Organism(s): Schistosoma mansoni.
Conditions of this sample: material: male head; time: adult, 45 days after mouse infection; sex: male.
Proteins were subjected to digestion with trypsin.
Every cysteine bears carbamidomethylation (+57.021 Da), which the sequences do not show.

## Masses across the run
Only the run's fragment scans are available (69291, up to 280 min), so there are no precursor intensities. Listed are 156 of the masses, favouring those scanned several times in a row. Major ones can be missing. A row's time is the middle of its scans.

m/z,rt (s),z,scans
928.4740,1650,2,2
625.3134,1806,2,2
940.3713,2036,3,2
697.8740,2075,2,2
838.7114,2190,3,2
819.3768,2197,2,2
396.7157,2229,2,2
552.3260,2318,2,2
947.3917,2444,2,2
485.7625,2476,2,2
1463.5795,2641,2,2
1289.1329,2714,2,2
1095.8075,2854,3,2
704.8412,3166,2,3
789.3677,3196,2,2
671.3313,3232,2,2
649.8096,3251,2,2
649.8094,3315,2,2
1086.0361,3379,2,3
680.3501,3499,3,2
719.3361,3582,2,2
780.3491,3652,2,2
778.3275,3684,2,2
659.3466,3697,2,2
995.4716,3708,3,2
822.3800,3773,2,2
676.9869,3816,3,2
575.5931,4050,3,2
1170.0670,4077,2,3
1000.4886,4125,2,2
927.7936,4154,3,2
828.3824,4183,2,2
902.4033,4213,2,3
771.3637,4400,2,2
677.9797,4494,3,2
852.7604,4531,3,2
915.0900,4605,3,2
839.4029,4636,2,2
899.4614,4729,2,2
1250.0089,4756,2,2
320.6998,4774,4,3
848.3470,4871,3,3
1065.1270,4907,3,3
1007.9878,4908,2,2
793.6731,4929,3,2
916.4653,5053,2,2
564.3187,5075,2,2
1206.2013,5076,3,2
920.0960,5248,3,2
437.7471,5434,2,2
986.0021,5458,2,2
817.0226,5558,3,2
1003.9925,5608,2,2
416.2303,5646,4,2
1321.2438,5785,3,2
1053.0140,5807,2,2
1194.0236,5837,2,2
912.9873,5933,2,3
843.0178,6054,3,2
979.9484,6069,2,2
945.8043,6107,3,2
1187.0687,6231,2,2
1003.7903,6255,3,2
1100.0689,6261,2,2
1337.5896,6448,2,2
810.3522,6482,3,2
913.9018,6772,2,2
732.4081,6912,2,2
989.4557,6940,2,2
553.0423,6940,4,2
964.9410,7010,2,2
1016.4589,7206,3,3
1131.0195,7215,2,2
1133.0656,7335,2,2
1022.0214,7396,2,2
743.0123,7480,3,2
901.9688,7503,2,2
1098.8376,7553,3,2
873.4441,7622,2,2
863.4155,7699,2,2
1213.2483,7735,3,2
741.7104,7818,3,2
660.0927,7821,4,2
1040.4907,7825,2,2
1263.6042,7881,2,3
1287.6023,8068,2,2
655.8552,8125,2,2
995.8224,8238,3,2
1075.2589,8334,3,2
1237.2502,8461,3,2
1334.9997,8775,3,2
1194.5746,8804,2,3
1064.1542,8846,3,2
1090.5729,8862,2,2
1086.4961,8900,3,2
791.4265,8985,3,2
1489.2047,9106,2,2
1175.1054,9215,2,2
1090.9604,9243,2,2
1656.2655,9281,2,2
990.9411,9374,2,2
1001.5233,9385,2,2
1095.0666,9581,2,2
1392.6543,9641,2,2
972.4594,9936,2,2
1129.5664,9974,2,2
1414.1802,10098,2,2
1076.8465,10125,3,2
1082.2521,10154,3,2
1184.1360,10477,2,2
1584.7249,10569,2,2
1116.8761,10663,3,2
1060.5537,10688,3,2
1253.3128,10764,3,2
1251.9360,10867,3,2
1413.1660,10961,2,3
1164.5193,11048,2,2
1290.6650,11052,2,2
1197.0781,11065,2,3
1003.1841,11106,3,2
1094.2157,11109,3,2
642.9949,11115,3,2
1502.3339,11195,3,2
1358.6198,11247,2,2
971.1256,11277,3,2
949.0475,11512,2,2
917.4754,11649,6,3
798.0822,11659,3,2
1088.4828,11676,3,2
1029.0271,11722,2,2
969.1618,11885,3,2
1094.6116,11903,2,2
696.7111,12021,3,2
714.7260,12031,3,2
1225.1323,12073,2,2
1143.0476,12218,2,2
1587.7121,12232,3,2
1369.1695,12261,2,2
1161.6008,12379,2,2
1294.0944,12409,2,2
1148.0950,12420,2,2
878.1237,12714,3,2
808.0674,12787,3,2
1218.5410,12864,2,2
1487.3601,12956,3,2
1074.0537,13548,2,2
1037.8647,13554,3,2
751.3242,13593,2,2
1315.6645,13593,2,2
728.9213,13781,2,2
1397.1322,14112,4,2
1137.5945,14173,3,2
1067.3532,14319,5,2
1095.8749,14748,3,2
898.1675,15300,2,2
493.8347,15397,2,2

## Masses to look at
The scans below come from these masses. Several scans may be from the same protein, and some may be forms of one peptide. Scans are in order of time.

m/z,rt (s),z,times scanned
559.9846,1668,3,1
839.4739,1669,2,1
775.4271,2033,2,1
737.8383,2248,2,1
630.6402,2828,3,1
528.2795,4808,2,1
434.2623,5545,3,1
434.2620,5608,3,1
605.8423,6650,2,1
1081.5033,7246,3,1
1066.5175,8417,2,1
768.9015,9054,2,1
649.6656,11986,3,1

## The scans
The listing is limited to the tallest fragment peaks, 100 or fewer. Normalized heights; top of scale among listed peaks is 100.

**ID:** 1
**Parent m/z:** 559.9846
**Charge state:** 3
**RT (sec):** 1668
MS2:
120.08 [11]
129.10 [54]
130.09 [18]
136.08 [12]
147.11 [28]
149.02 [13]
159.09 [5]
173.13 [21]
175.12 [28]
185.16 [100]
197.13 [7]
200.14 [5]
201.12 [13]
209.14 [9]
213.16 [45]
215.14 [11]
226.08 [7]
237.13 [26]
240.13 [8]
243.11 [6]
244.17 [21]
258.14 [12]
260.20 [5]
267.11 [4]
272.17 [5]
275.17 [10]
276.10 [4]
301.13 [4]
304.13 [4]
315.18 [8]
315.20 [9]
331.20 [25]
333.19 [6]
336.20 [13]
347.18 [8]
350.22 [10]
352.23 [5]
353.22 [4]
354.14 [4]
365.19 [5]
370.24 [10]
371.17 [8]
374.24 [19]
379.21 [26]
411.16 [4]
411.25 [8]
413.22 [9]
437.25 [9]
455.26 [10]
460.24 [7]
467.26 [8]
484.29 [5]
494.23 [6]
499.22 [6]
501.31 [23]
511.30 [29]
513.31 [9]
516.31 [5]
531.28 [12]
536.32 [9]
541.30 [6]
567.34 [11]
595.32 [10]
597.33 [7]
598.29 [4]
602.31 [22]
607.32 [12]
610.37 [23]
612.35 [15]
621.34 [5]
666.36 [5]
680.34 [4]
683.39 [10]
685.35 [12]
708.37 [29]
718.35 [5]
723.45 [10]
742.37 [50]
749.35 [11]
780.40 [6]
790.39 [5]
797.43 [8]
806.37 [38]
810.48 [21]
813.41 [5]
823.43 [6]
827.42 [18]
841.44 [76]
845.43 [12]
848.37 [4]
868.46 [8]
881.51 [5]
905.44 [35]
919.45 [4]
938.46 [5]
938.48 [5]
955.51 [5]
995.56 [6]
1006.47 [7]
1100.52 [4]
Assignments: 129.10 = y1-18, 130.09 = y1-17, 147.11 = y1, 258.14 = y2-17, 275.17 = y2, 333.19 = b6-18(2+), 336.20 = internal VHV, 350.22 = internal IVH, 352.23 = b3-18, 353.22 = b3-17, 365.19 = internal HVQ, 370.24 = b3, 371.17 = internal QNQ, 374.24 = y3, 437.25 = internal SIVH, 467.26 = b4-17, 484.29 = b4, 511.30 = y4, 595.32 = b5-17, 610.37 = y5, 612.35 = b5, 666.36 = b6-17, 683.39 = b6, 723.45 = y6, 780.40 = b7-17, 797.43 = b7, 810.48 = y7, 868.46 = b8, 881.51 = y8, 938.48 = b9-17, 995.56 = y9
Interpretation: KLQNQANASIVHVQK (confident, 99%)
Probably mixed in: VIVGM[Oxidation]AAESPK (2+), giving 213.16 = b2, 244.17 = y2, 331.20 = y3, 460.24 = y4, 531.28 = y5, 602.31 = y6, 749.35 = y7, 806.37 = y8, 905.44 = y9

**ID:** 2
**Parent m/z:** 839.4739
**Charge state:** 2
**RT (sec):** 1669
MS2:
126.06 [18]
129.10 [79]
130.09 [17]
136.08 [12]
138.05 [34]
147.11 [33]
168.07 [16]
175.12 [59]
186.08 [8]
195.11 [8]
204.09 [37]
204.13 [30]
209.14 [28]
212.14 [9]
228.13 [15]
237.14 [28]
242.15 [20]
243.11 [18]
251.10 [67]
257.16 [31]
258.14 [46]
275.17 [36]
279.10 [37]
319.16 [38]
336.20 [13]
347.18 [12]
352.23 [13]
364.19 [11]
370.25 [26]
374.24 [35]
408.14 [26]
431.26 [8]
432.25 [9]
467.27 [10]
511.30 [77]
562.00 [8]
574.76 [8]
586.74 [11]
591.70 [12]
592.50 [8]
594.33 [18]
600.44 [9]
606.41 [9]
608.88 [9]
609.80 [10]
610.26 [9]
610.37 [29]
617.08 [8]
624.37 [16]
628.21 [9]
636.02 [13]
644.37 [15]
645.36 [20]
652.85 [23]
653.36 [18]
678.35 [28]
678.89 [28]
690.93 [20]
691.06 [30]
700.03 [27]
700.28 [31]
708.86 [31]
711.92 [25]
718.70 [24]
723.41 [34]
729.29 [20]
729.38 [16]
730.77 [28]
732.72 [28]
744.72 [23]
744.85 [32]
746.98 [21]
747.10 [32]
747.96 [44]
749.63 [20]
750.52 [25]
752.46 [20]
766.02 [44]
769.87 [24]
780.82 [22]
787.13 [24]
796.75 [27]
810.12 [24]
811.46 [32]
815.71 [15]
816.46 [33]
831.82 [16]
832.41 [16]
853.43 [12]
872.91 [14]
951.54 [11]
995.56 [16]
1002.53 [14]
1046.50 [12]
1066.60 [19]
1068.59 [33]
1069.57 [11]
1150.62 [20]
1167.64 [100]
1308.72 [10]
The same neutral mass as scan 1, at another charge and at about the same time. Recurring here: that scan's b3, y1, y2, y3, y4, y5 and y9.
Assignments: 129.10 = y1-18, 130.09 = y1-17, 147.11 = y1, 257.16 = y2-18, 258.14 = y2-17, 275.17 = y2, 336.20 = internal VHV, 352.23 = b3-18, 370.25 = b3, 374.24 = y3, 467.27 = b4-17, 511.30 = y4, 594.33 = b5-18, 610.37 = y5, 652.85 = b12(2+), 995.56 = y9, 1066.60 = y10, 1068.59 = b10, 1150.62 = b11-17, 1167.64 = b11, 1308.72 = y12
Interpretation: KLQNQANASIVHVQK (confident, 99%)

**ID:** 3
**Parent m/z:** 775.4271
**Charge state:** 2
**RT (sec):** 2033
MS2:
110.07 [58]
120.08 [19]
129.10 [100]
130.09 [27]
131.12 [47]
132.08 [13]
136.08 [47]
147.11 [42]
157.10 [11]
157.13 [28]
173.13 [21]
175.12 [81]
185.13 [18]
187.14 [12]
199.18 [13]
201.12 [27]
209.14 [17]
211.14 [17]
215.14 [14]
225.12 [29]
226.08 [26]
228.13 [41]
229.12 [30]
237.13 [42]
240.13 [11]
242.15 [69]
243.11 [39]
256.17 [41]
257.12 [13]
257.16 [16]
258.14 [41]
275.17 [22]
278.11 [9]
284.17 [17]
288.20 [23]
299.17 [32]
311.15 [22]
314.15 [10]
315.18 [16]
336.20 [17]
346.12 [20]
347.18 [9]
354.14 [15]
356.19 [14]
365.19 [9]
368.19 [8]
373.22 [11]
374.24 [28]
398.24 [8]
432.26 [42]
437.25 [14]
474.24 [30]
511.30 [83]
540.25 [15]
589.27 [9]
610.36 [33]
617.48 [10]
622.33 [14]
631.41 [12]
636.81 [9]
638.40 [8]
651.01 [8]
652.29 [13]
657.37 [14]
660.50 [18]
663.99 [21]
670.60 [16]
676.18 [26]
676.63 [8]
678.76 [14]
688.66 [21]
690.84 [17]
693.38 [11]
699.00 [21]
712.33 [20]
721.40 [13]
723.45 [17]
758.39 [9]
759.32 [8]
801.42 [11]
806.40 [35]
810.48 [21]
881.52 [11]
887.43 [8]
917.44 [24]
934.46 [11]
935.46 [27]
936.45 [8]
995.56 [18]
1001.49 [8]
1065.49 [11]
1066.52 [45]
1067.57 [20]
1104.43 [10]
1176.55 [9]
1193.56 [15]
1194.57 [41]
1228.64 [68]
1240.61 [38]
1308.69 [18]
Compared with scan 1, this peptide measures about 128.09 Da lighter. The peaks in common include that scan's y2, y3, y4, y5, y6, y7, y8 and y9. Shifted by that mass: that scan's b3 to 242.15 (b2 here), b4 to 356.19 (b3 here).
Assignments: 129.10 = y1-18, 130.09 = y1-17, 147.11 = y1, 225.12 = b2-17, 242.15 = b2, 257.12 = internal ANA, 257.16 = y2-18, 258.14 = y2-17, 275.17 = y2, 314.15 = internal NQA, 336.20 = internal VHV, 356.19 = b3, 365.19 = internal HVQ, 374.24 = y3, 432.26 = y8-18(2+), 437.25 = internal SIVH, 511.30 = y4, 610.36 = y5, 723.45 = y6, 810.48 = y7, 881.52 = y8, 995.56 = y9, 1308.69 = y12
Interpretation: LQNQANASIVHVQK (confident, 99%)
Probably mixed in: VGVVQMQSTADKER (2+), giving 157.10 = b2, 175.12 = y1, 256.17 = b3, 806.40 = y7, 934.46 = y8, 1065.49 = y9, 1193.56 = y10

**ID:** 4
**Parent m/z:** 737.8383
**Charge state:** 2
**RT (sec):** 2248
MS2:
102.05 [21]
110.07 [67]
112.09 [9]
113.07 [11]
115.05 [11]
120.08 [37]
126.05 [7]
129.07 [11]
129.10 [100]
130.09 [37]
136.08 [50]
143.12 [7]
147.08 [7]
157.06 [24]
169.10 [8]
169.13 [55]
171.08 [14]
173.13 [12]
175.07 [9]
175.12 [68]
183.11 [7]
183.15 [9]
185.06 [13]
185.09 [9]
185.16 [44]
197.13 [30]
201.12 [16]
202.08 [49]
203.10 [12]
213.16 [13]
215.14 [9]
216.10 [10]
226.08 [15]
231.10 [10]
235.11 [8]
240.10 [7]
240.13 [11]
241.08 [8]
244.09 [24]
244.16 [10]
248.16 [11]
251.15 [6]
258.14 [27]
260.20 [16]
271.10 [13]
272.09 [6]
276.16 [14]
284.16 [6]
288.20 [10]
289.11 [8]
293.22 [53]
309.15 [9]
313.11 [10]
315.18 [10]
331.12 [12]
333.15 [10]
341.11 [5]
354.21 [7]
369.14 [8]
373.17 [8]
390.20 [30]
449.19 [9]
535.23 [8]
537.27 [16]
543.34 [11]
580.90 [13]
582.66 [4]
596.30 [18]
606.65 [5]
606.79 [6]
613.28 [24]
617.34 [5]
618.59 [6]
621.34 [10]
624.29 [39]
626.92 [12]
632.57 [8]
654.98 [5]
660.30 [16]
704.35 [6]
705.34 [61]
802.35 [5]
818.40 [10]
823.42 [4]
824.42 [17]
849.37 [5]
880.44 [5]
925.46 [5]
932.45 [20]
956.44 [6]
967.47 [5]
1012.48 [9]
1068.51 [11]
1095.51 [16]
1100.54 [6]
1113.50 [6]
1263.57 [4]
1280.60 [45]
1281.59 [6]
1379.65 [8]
Assignments: 102.05 = immonium E, 120.08 = immonium F, 129.10 = y1-18, 130.09 = y1-17, 185.06 = b2-17, 202.08 = b2, 258.14 = y2-18, 271.10 = b3-18, 272.09 = b3-17, 276.16 = y2, 289.11 = b3, 373.17 = y3-17, 390.20 = y3, 537.27 = y4, 624.29 = y5, 824.42 = y7, 925.46 = y8, 1012.48 = y9
Interpretation: SNSSSSTSISFNEK (confident, 99%)

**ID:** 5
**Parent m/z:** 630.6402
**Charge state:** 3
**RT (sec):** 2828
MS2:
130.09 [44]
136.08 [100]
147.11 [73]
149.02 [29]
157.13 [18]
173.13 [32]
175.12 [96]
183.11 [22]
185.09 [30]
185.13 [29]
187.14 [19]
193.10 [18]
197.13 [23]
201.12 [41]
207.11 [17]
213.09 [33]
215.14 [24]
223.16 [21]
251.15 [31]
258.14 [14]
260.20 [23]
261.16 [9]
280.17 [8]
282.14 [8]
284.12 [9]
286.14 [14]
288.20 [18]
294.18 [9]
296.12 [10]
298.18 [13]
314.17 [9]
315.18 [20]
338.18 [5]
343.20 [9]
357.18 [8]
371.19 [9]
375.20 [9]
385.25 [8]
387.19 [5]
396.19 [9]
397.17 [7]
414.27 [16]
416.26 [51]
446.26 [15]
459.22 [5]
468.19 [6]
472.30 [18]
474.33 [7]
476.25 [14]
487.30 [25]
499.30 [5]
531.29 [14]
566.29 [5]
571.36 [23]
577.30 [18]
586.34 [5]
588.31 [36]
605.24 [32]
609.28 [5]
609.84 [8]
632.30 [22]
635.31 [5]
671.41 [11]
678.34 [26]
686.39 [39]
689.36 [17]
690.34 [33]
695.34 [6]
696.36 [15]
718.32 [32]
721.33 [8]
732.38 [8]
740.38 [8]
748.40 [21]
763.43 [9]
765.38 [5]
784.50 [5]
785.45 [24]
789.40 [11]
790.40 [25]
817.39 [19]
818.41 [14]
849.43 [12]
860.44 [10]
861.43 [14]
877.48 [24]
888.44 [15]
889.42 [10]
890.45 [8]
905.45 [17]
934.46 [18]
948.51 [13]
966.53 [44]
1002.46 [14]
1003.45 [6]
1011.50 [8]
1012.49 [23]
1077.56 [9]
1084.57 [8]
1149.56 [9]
Assignments: 175.12 = y1, 284.12 = internal APD, 286.14 = y6-17(2+), 288.20 = y2, 357.18 = internal N[Deamidated]GAL, 387.19 = y8-17(2+), 416.26 = y4, 468.19 = b5, 531.29 = y5, 588.31 = y6, 605.24 = b6, 689.36 = y7, 690.34 = a7, 718.32 = b7, 789.40 = a8, 790.40 = y8, 817.39 = b8, 860.44 = a9, 888.44 = b9
Interpretation: SGDAHHLVAPDTTGN[Deamidated]GALR (confident, 99%)

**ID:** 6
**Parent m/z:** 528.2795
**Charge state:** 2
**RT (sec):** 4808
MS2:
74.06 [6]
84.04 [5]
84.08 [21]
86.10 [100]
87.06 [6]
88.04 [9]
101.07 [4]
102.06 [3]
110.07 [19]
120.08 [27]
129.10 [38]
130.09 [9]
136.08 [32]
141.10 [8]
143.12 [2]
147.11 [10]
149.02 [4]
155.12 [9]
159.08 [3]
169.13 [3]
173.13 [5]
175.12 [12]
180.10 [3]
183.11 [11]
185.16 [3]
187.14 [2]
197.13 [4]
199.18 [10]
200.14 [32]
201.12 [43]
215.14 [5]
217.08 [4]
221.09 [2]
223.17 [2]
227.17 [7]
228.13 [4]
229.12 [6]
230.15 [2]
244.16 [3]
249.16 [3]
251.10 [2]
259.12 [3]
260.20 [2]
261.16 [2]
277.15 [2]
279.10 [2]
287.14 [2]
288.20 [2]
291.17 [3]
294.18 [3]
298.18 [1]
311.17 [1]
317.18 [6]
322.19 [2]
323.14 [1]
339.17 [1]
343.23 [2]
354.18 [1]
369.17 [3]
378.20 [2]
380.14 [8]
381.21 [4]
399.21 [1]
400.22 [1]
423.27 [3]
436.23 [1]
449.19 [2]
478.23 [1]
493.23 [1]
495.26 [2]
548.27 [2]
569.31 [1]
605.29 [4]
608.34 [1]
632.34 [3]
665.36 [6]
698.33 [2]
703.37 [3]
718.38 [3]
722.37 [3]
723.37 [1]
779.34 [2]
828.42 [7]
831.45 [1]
Assignments: 84.08 = immonium K-17, 86.10 = immonium L/I, 87.06 = a1, 120.08 = immonium F, 129.10 = y1-18, 130.09 = y1-17, 136.08 = immonium Y, 147.11 = y1, 200.14 = a2, 221.09 = internal YG, 228.13 = b2, 277.15 = y2-17, 294.18 = y2, 381.21 = y3, 478.23 = y4-17, 495.26 = y4, 608.34 = y5, 665.36 = y6, 828.42 = y7
Interpretation: NIYGLNSFK (confident, 99%)

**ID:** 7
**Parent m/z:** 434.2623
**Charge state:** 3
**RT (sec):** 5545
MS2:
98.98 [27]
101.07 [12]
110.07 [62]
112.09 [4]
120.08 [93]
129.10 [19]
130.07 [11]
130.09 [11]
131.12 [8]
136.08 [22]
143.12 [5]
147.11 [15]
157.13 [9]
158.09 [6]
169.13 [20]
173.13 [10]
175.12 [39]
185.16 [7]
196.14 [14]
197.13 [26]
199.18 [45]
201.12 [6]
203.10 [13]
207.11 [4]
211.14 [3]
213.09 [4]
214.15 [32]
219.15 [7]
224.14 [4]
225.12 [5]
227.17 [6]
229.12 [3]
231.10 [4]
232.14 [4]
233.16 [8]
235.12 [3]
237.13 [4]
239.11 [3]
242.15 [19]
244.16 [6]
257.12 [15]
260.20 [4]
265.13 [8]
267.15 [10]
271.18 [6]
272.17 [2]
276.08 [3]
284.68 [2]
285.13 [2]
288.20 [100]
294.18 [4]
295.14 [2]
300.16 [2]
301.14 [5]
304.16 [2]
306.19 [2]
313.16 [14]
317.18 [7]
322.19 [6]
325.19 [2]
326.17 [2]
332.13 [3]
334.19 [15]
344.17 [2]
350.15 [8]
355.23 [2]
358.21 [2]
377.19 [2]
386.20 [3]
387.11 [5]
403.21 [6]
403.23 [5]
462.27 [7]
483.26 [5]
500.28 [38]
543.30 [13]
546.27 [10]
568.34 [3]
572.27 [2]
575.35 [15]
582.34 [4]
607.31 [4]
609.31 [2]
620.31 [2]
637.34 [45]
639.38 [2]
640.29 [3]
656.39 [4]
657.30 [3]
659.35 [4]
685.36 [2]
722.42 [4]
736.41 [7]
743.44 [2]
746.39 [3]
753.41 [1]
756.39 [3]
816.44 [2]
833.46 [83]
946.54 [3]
Assignments: 101.07 = immonium Q, 110.07 = immonium H, 112.09 = immonium R-17, 158.09 = y1-17, 169.13 = internal PV-28, 175.12 = y1, 197.13 = internal PV, 199.18 = a2, 201.12 = internal DI-28, 211.14 = internal IP, 213.09 = internal PD, 214.15 = internal LQ-28, 227.17 = b2, 229.12 = internal DI, 235.12 = internal HP, 237.13 = internal VH, 242.15 = internal LQ, 271.18 = y2-17, 288.20 = y2, 326.17 = internal PDI, 334.19 = internal PVH, 350.15 = internal HPD, 355.23 = b3, 386.20 = y3-17, 403.23 = y3, 483.26 = y4-17, 500.28 = y4, 546.27 = internal PVHPD, 620.31 = y5-17, 637.34 = y5, 659.35 = internal PVHPDI, 736.41 = y6, 816.44 = y7-17, 833.46 = y7, 946.54 = y8
Interpretation: LLQIPVHPDIR (confident, 99%)

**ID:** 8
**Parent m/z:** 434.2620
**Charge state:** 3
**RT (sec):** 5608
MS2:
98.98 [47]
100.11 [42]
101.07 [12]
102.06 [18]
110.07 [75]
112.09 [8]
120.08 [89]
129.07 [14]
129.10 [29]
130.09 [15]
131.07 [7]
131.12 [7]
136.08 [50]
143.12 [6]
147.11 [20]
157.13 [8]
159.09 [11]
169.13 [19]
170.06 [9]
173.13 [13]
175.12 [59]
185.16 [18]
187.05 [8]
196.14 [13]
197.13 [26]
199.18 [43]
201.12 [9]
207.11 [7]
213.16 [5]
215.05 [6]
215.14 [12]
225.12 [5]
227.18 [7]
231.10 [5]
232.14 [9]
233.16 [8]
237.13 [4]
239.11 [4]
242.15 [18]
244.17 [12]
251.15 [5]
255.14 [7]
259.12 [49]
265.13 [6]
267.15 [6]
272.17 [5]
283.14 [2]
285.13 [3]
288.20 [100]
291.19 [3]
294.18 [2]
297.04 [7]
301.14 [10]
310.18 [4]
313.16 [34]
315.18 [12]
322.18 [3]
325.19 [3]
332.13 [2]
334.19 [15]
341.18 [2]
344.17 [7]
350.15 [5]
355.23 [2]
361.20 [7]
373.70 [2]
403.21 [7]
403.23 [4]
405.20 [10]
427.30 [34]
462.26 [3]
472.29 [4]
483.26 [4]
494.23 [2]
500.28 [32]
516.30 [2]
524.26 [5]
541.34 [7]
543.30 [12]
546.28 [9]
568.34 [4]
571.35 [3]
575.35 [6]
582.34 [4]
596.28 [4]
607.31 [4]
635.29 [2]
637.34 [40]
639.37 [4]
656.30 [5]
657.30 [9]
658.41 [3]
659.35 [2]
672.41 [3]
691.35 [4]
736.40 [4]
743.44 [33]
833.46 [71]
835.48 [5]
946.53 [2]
The same precursor as scan 7. Shared peaks include scan 7's b3, y1, y2, y3, y4, y5, y6 and y7.
Assignments: 101.07 = immonium Q, 110.07 = immonium H, 112.09 = immonium R-17, 175.12 = y1, 199.18 = a2, 227.18 = b2, 288.20 = y2, 334.19 = internal PVH, 350.15 = internal HPD, 355.23 = b3, 403.23 = y3, 483.26 = y4-17, 500.28 = y4, 637.34 = y5, 659.35 = internal PVHPDI, 736.40 = y6, 833.46 = y7
Interpretation: LLQIPVHPDIR (confident, 99%)

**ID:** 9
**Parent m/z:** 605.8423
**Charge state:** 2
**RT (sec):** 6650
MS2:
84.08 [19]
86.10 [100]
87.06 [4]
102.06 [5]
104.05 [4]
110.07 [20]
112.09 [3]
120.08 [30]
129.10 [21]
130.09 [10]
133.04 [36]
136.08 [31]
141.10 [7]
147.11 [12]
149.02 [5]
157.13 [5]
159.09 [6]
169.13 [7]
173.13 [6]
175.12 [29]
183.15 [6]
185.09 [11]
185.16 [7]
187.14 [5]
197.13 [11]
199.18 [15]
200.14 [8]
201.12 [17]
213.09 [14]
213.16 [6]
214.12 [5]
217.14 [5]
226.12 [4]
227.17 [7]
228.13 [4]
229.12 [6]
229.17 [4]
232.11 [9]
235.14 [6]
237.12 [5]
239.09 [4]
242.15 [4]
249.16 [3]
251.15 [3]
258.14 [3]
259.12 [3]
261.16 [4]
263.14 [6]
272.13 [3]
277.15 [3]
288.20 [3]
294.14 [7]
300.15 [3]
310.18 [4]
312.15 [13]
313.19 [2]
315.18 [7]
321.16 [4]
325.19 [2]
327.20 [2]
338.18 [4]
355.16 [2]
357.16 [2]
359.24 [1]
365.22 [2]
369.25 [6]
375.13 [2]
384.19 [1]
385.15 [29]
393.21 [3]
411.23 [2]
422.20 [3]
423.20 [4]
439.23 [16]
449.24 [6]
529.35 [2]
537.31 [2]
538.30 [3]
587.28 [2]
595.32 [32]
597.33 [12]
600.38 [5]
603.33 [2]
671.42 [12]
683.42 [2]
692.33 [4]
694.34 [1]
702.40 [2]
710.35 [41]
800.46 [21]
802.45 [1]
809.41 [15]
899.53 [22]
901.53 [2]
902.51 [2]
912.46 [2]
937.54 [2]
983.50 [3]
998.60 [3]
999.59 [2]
Assignments: 86.10 = immonium L/I, 102.06 = immonium E, 112.09 = immonium R-17, 175.12 = y1, 185.09 = a2, 213.09 = b2, 214.12 = internal AAA, 242.15 = internal AAV, 272.13 = internal EAA, 288.20 = y2, 294.14 = b3-18, 300.15 = internal VEA, 312.15 = b3, 313.19 = internal AAAV, 359.24 = y3, 393.21 = b4-18, 411.23 = b4, 529.35 = y5, 597.33 = parent-17(2+), 600.38 = y6, 671.42 = y7, 800.46 = y8, 899.53 = y9, 998.60 = y10
Interpretation: DPVVEAAAVALR (confident, 99%)

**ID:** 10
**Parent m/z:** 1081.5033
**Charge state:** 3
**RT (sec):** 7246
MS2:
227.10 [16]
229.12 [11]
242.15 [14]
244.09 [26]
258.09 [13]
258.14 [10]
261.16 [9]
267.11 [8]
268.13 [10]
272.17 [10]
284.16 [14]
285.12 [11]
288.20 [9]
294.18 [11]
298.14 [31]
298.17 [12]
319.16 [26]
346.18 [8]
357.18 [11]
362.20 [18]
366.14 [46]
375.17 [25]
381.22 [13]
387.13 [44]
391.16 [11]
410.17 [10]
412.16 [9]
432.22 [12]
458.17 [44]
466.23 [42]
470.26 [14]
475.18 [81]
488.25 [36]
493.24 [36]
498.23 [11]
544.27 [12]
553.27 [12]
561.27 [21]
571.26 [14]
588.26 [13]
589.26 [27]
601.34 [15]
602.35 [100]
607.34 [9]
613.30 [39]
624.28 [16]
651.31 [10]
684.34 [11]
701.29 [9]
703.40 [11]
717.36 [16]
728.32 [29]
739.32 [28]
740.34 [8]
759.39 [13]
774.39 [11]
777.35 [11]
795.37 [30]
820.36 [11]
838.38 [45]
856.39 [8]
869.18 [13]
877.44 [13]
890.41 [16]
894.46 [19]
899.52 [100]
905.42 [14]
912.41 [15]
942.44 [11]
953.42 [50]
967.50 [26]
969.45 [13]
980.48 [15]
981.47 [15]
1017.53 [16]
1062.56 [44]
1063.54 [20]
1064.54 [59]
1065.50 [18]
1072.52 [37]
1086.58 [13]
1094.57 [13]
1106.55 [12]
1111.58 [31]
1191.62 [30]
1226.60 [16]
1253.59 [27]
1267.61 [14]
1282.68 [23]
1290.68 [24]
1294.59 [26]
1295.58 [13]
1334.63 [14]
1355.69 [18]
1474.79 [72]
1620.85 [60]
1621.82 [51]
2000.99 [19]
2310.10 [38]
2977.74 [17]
Assignments: 294.18 = y2, 739.32 = y6, 777.35 = b7-18, 795.37 = b7, 838.38 = y7, 953.42 = y8, 1294.59 = y11, 1295.58 = b12-18
Interpretation: NTQHNSISENSTLSTNAFNNIDVNSDEFK isolated at M+2 (likely, 80%); NTQHNSISENSTLSTN[Deamidated]AFNNIDVNSDEFK isolated at M+1 (unlikely, 5%)
Deamidation and a 13C precursor both add about 1 Da.

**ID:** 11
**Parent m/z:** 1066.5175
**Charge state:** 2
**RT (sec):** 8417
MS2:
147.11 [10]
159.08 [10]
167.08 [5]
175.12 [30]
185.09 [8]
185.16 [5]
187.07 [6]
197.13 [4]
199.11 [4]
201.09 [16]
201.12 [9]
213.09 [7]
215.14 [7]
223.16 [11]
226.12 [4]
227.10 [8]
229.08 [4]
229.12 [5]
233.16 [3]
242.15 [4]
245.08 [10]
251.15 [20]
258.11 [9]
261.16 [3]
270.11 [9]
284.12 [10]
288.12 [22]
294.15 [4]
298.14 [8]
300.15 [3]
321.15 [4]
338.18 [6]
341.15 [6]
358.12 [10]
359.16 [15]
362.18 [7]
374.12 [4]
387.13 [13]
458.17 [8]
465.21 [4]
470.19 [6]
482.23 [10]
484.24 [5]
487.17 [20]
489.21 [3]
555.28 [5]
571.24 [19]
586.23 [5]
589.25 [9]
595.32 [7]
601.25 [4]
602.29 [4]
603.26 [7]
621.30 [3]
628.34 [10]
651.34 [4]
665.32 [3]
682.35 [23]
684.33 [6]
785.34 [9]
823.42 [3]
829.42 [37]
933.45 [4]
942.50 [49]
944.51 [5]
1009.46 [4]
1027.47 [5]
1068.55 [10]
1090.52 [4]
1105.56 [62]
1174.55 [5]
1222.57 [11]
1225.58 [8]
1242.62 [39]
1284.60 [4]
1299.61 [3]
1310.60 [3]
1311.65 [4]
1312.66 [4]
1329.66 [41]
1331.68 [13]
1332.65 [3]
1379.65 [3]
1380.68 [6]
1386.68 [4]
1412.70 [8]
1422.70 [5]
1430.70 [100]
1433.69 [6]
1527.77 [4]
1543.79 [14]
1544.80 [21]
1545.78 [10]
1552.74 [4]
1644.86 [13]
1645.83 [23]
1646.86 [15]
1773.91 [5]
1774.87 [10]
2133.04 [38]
Assignments: 159.08 = b2, 175.12 = y1, 187.07 = internal GE, 197.13 = internal TI-18, 201.09 = internal EA, 201.12 = internal SL, 215.14 = internal TI, 233.16 = internal LF-28, 258.11 = internal GEA, 261.16 = internal LF, 270.11 = b3-18, 288.12 = b3, 321.15 = y2-17, 338.18 = y2, 341.15 = b4-18, 359.16 = b4, 465.21 = y4-17, 470.19 = b5-18, 482.23 = y4, 489.21 = internal TSHY, 571.24 = b6-18, 589.25 = b6, 595.32 = y5, 682.35 = y6, 684.33 = b7-18, 829.42 = y7, 942.50 = y8, 1009.46 = b10-18, 1027.47 = b10, 1105.56 = y9, 1225.58 = y10-17, 1242.62 = y10, 1311.65 = y11-18, 1312.66 = y11-18 iso1, 1329.66 = y11, 1412.70 = y12-18, 1430.70 = y12, 1543.79 = y13, 1544.80 = y13 iso1
Interpretation: TGEAETITSHYLFSLGSYR (confident, 99%)

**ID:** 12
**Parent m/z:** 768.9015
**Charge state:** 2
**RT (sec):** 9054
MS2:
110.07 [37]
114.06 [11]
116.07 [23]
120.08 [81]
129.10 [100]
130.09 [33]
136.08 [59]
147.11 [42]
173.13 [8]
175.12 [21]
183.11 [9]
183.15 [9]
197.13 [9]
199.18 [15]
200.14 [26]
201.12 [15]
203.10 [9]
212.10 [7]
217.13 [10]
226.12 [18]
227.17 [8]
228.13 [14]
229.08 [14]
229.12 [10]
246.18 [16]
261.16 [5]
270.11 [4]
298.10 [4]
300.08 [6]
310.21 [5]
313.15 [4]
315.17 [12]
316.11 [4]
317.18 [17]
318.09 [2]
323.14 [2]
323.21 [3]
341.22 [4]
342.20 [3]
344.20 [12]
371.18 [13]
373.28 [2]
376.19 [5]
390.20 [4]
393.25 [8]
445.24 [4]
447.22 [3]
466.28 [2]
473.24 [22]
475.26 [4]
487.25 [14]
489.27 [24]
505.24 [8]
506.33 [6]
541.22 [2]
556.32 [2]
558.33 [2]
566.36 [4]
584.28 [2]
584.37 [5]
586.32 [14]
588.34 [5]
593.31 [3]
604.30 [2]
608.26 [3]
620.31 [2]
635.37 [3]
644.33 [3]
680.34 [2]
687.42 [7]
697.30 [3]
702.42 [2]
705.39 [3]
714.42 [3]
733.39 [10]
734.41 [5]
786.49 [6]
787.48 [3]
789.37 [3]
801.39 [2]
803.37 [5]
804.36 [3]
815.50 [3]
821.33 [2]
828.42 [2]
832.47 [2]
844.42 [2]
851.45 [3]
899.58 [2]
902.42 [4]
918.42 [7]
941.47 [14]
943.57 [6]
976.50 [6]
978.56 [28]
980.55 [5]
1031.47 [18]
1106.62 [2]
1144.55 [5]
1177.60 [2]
Assignments: 114.06 = b1, 120.08 = immonium F, 129.10 = y1-18, 130.09 = y1-17, 147.11 = y1, 229.08 = b2, 246.18 = y2, 298.10 = b3-18, 300.08 = internal DSD-18, 316.11 = b3, 318.09 = internal DSD, 342.20 = internal VEL, 344.20 = internal PFV, 376.19 = internal FVE, 390.20 = internal ELF, 393.25 = y3, 473.24 = internal PFVE, 489.27 = internal FVEL, 506.33 = y4, 541.22 = b5-18, 586.32 = internal PFVEL, 635.37 = y5, 733.39 = internal PFVELF, 902.42 = b8, 978.56 = y8, 1031.47 = b9, 1144.55 = b10
Interpretation: [Acetyl]-ADSDKPFVELFVK (confident, 99%)

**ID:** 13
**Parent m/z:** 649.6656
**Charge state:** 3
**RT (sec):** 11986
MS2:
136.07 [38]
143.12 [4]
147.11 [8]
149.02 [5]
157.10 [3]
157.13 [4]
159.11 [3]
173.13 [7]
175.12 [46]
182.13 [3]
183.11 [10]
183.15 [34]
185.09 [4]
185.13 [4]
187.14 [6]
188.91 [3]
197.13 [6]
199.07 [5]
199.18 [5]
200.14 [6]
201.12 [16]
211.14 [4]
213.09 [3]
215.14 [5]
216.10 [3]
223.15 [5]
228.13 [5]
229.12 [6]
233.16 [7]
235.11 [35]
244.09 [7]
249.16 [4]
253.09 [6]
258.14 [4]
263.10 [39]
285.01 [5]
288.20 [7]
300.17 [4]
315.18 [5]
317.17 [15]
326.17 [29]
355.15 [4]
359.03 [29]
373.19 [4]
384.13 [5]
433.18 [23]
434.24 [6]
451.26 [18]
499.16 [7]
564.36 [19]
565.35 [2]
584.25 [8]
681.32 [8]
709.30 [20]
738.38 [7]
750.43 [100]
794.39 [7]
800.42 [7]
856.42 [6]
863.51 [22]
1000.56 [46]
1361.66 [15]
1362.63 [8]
Assignments: 175.12 = y1, 183.15 = internal IP-28, 201.12 = internal DI-28, 211.14 = internal IP, 229.12 = internal DI, 235.11 = a2, 253.09 = internal DH, 263.10 = b2, 288.20 = y2, 300.17 = internal IW, 326.17 = internal DIP, 384.13 = internal MDH, 434.24 = y3-17, 451.26 = y3, 499.16 = internal DMDH, 564.36 = y4, 750.43 = y5, 863.51 = y6, 1000.56 = y7, 1361.66 = y10
Interpretation: FDIPLDMDHIWIYLR (confident, 99%)

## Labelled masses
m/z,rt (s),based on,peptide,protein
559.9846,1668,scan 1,KLQNQANASIVHVQK,"Cle7, putative (G4M0B9)"
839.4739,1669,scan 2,KLQNQANASIVHVQK,"Cle7, putative (G4M0B9)"
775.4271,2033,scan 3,LQNQANASIVHVQK,"Cle7, putative (G4M0B9)"
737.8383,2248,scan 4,SNSSSSTSISFNEK,beta-ketoacyl-[acyl-carrier-protein] synthase I (A0A3Q0KC61)
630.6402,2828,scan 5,SGDAHHLVAPDTTGN[Deamidated]GALR,beta-ketoacyl-[acyl-carrier-protein] synthase I (A0A3Q0KC61)
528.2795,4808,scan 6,NIYGLNSFK,Putative chloride intracellular channel (G4VGU2)
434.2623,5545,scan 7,LLQIPVHPDIR,"Cle7, putative (G4M0B9)"
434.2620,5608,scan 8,LLQIPVHPDIR,"Cle7, putative (G4M0B9)"
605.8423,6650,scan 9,DPVVEAAAVALR,"Cle7, putative (G4M0B9)"
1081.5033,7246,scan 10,NTQHNSISENSTLSTNAFNNIDVNSDEFK isolated at M+2 (uncertain),"Cle7, putative (G4M0B9)"
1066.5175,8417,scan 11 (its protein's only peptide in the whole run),TGEAETITSHYLFSLGSYR,ER lumen protein-retaining receptor (A0A3Q0KC19) (rests on one peptide)
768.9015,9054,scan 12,[Acetyl]-ADSDKPFVELFVK,Putative chloride intracellular channel (G4VGU2)
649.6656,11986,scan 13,FDIPLDMDHIWIYLR,Putative chloride intracellular channel (G4VGU2)

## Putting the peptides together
- Scans 1, 2, 3, 7, 8, 9 and 10: 5 peptides of Cle7, putative (G4M0B9). These scans cover residues 100-128, 137-147, 194-205 and 214-228 of its 244 residues.
- Scans 4 and 5: 2 peptides of beta-ketoacyl-[acyl-carrier-protein] synthase I (A0A3Q0KC61). These scans cover residues 252-270 and 378-391 of its 441 residues.
- Scans 6, 12 and 13: 3 peptides of Putative chloride intracellular channel (G4VGU2). These scans cover residues 2-14 and 191-214 of its 264 residues.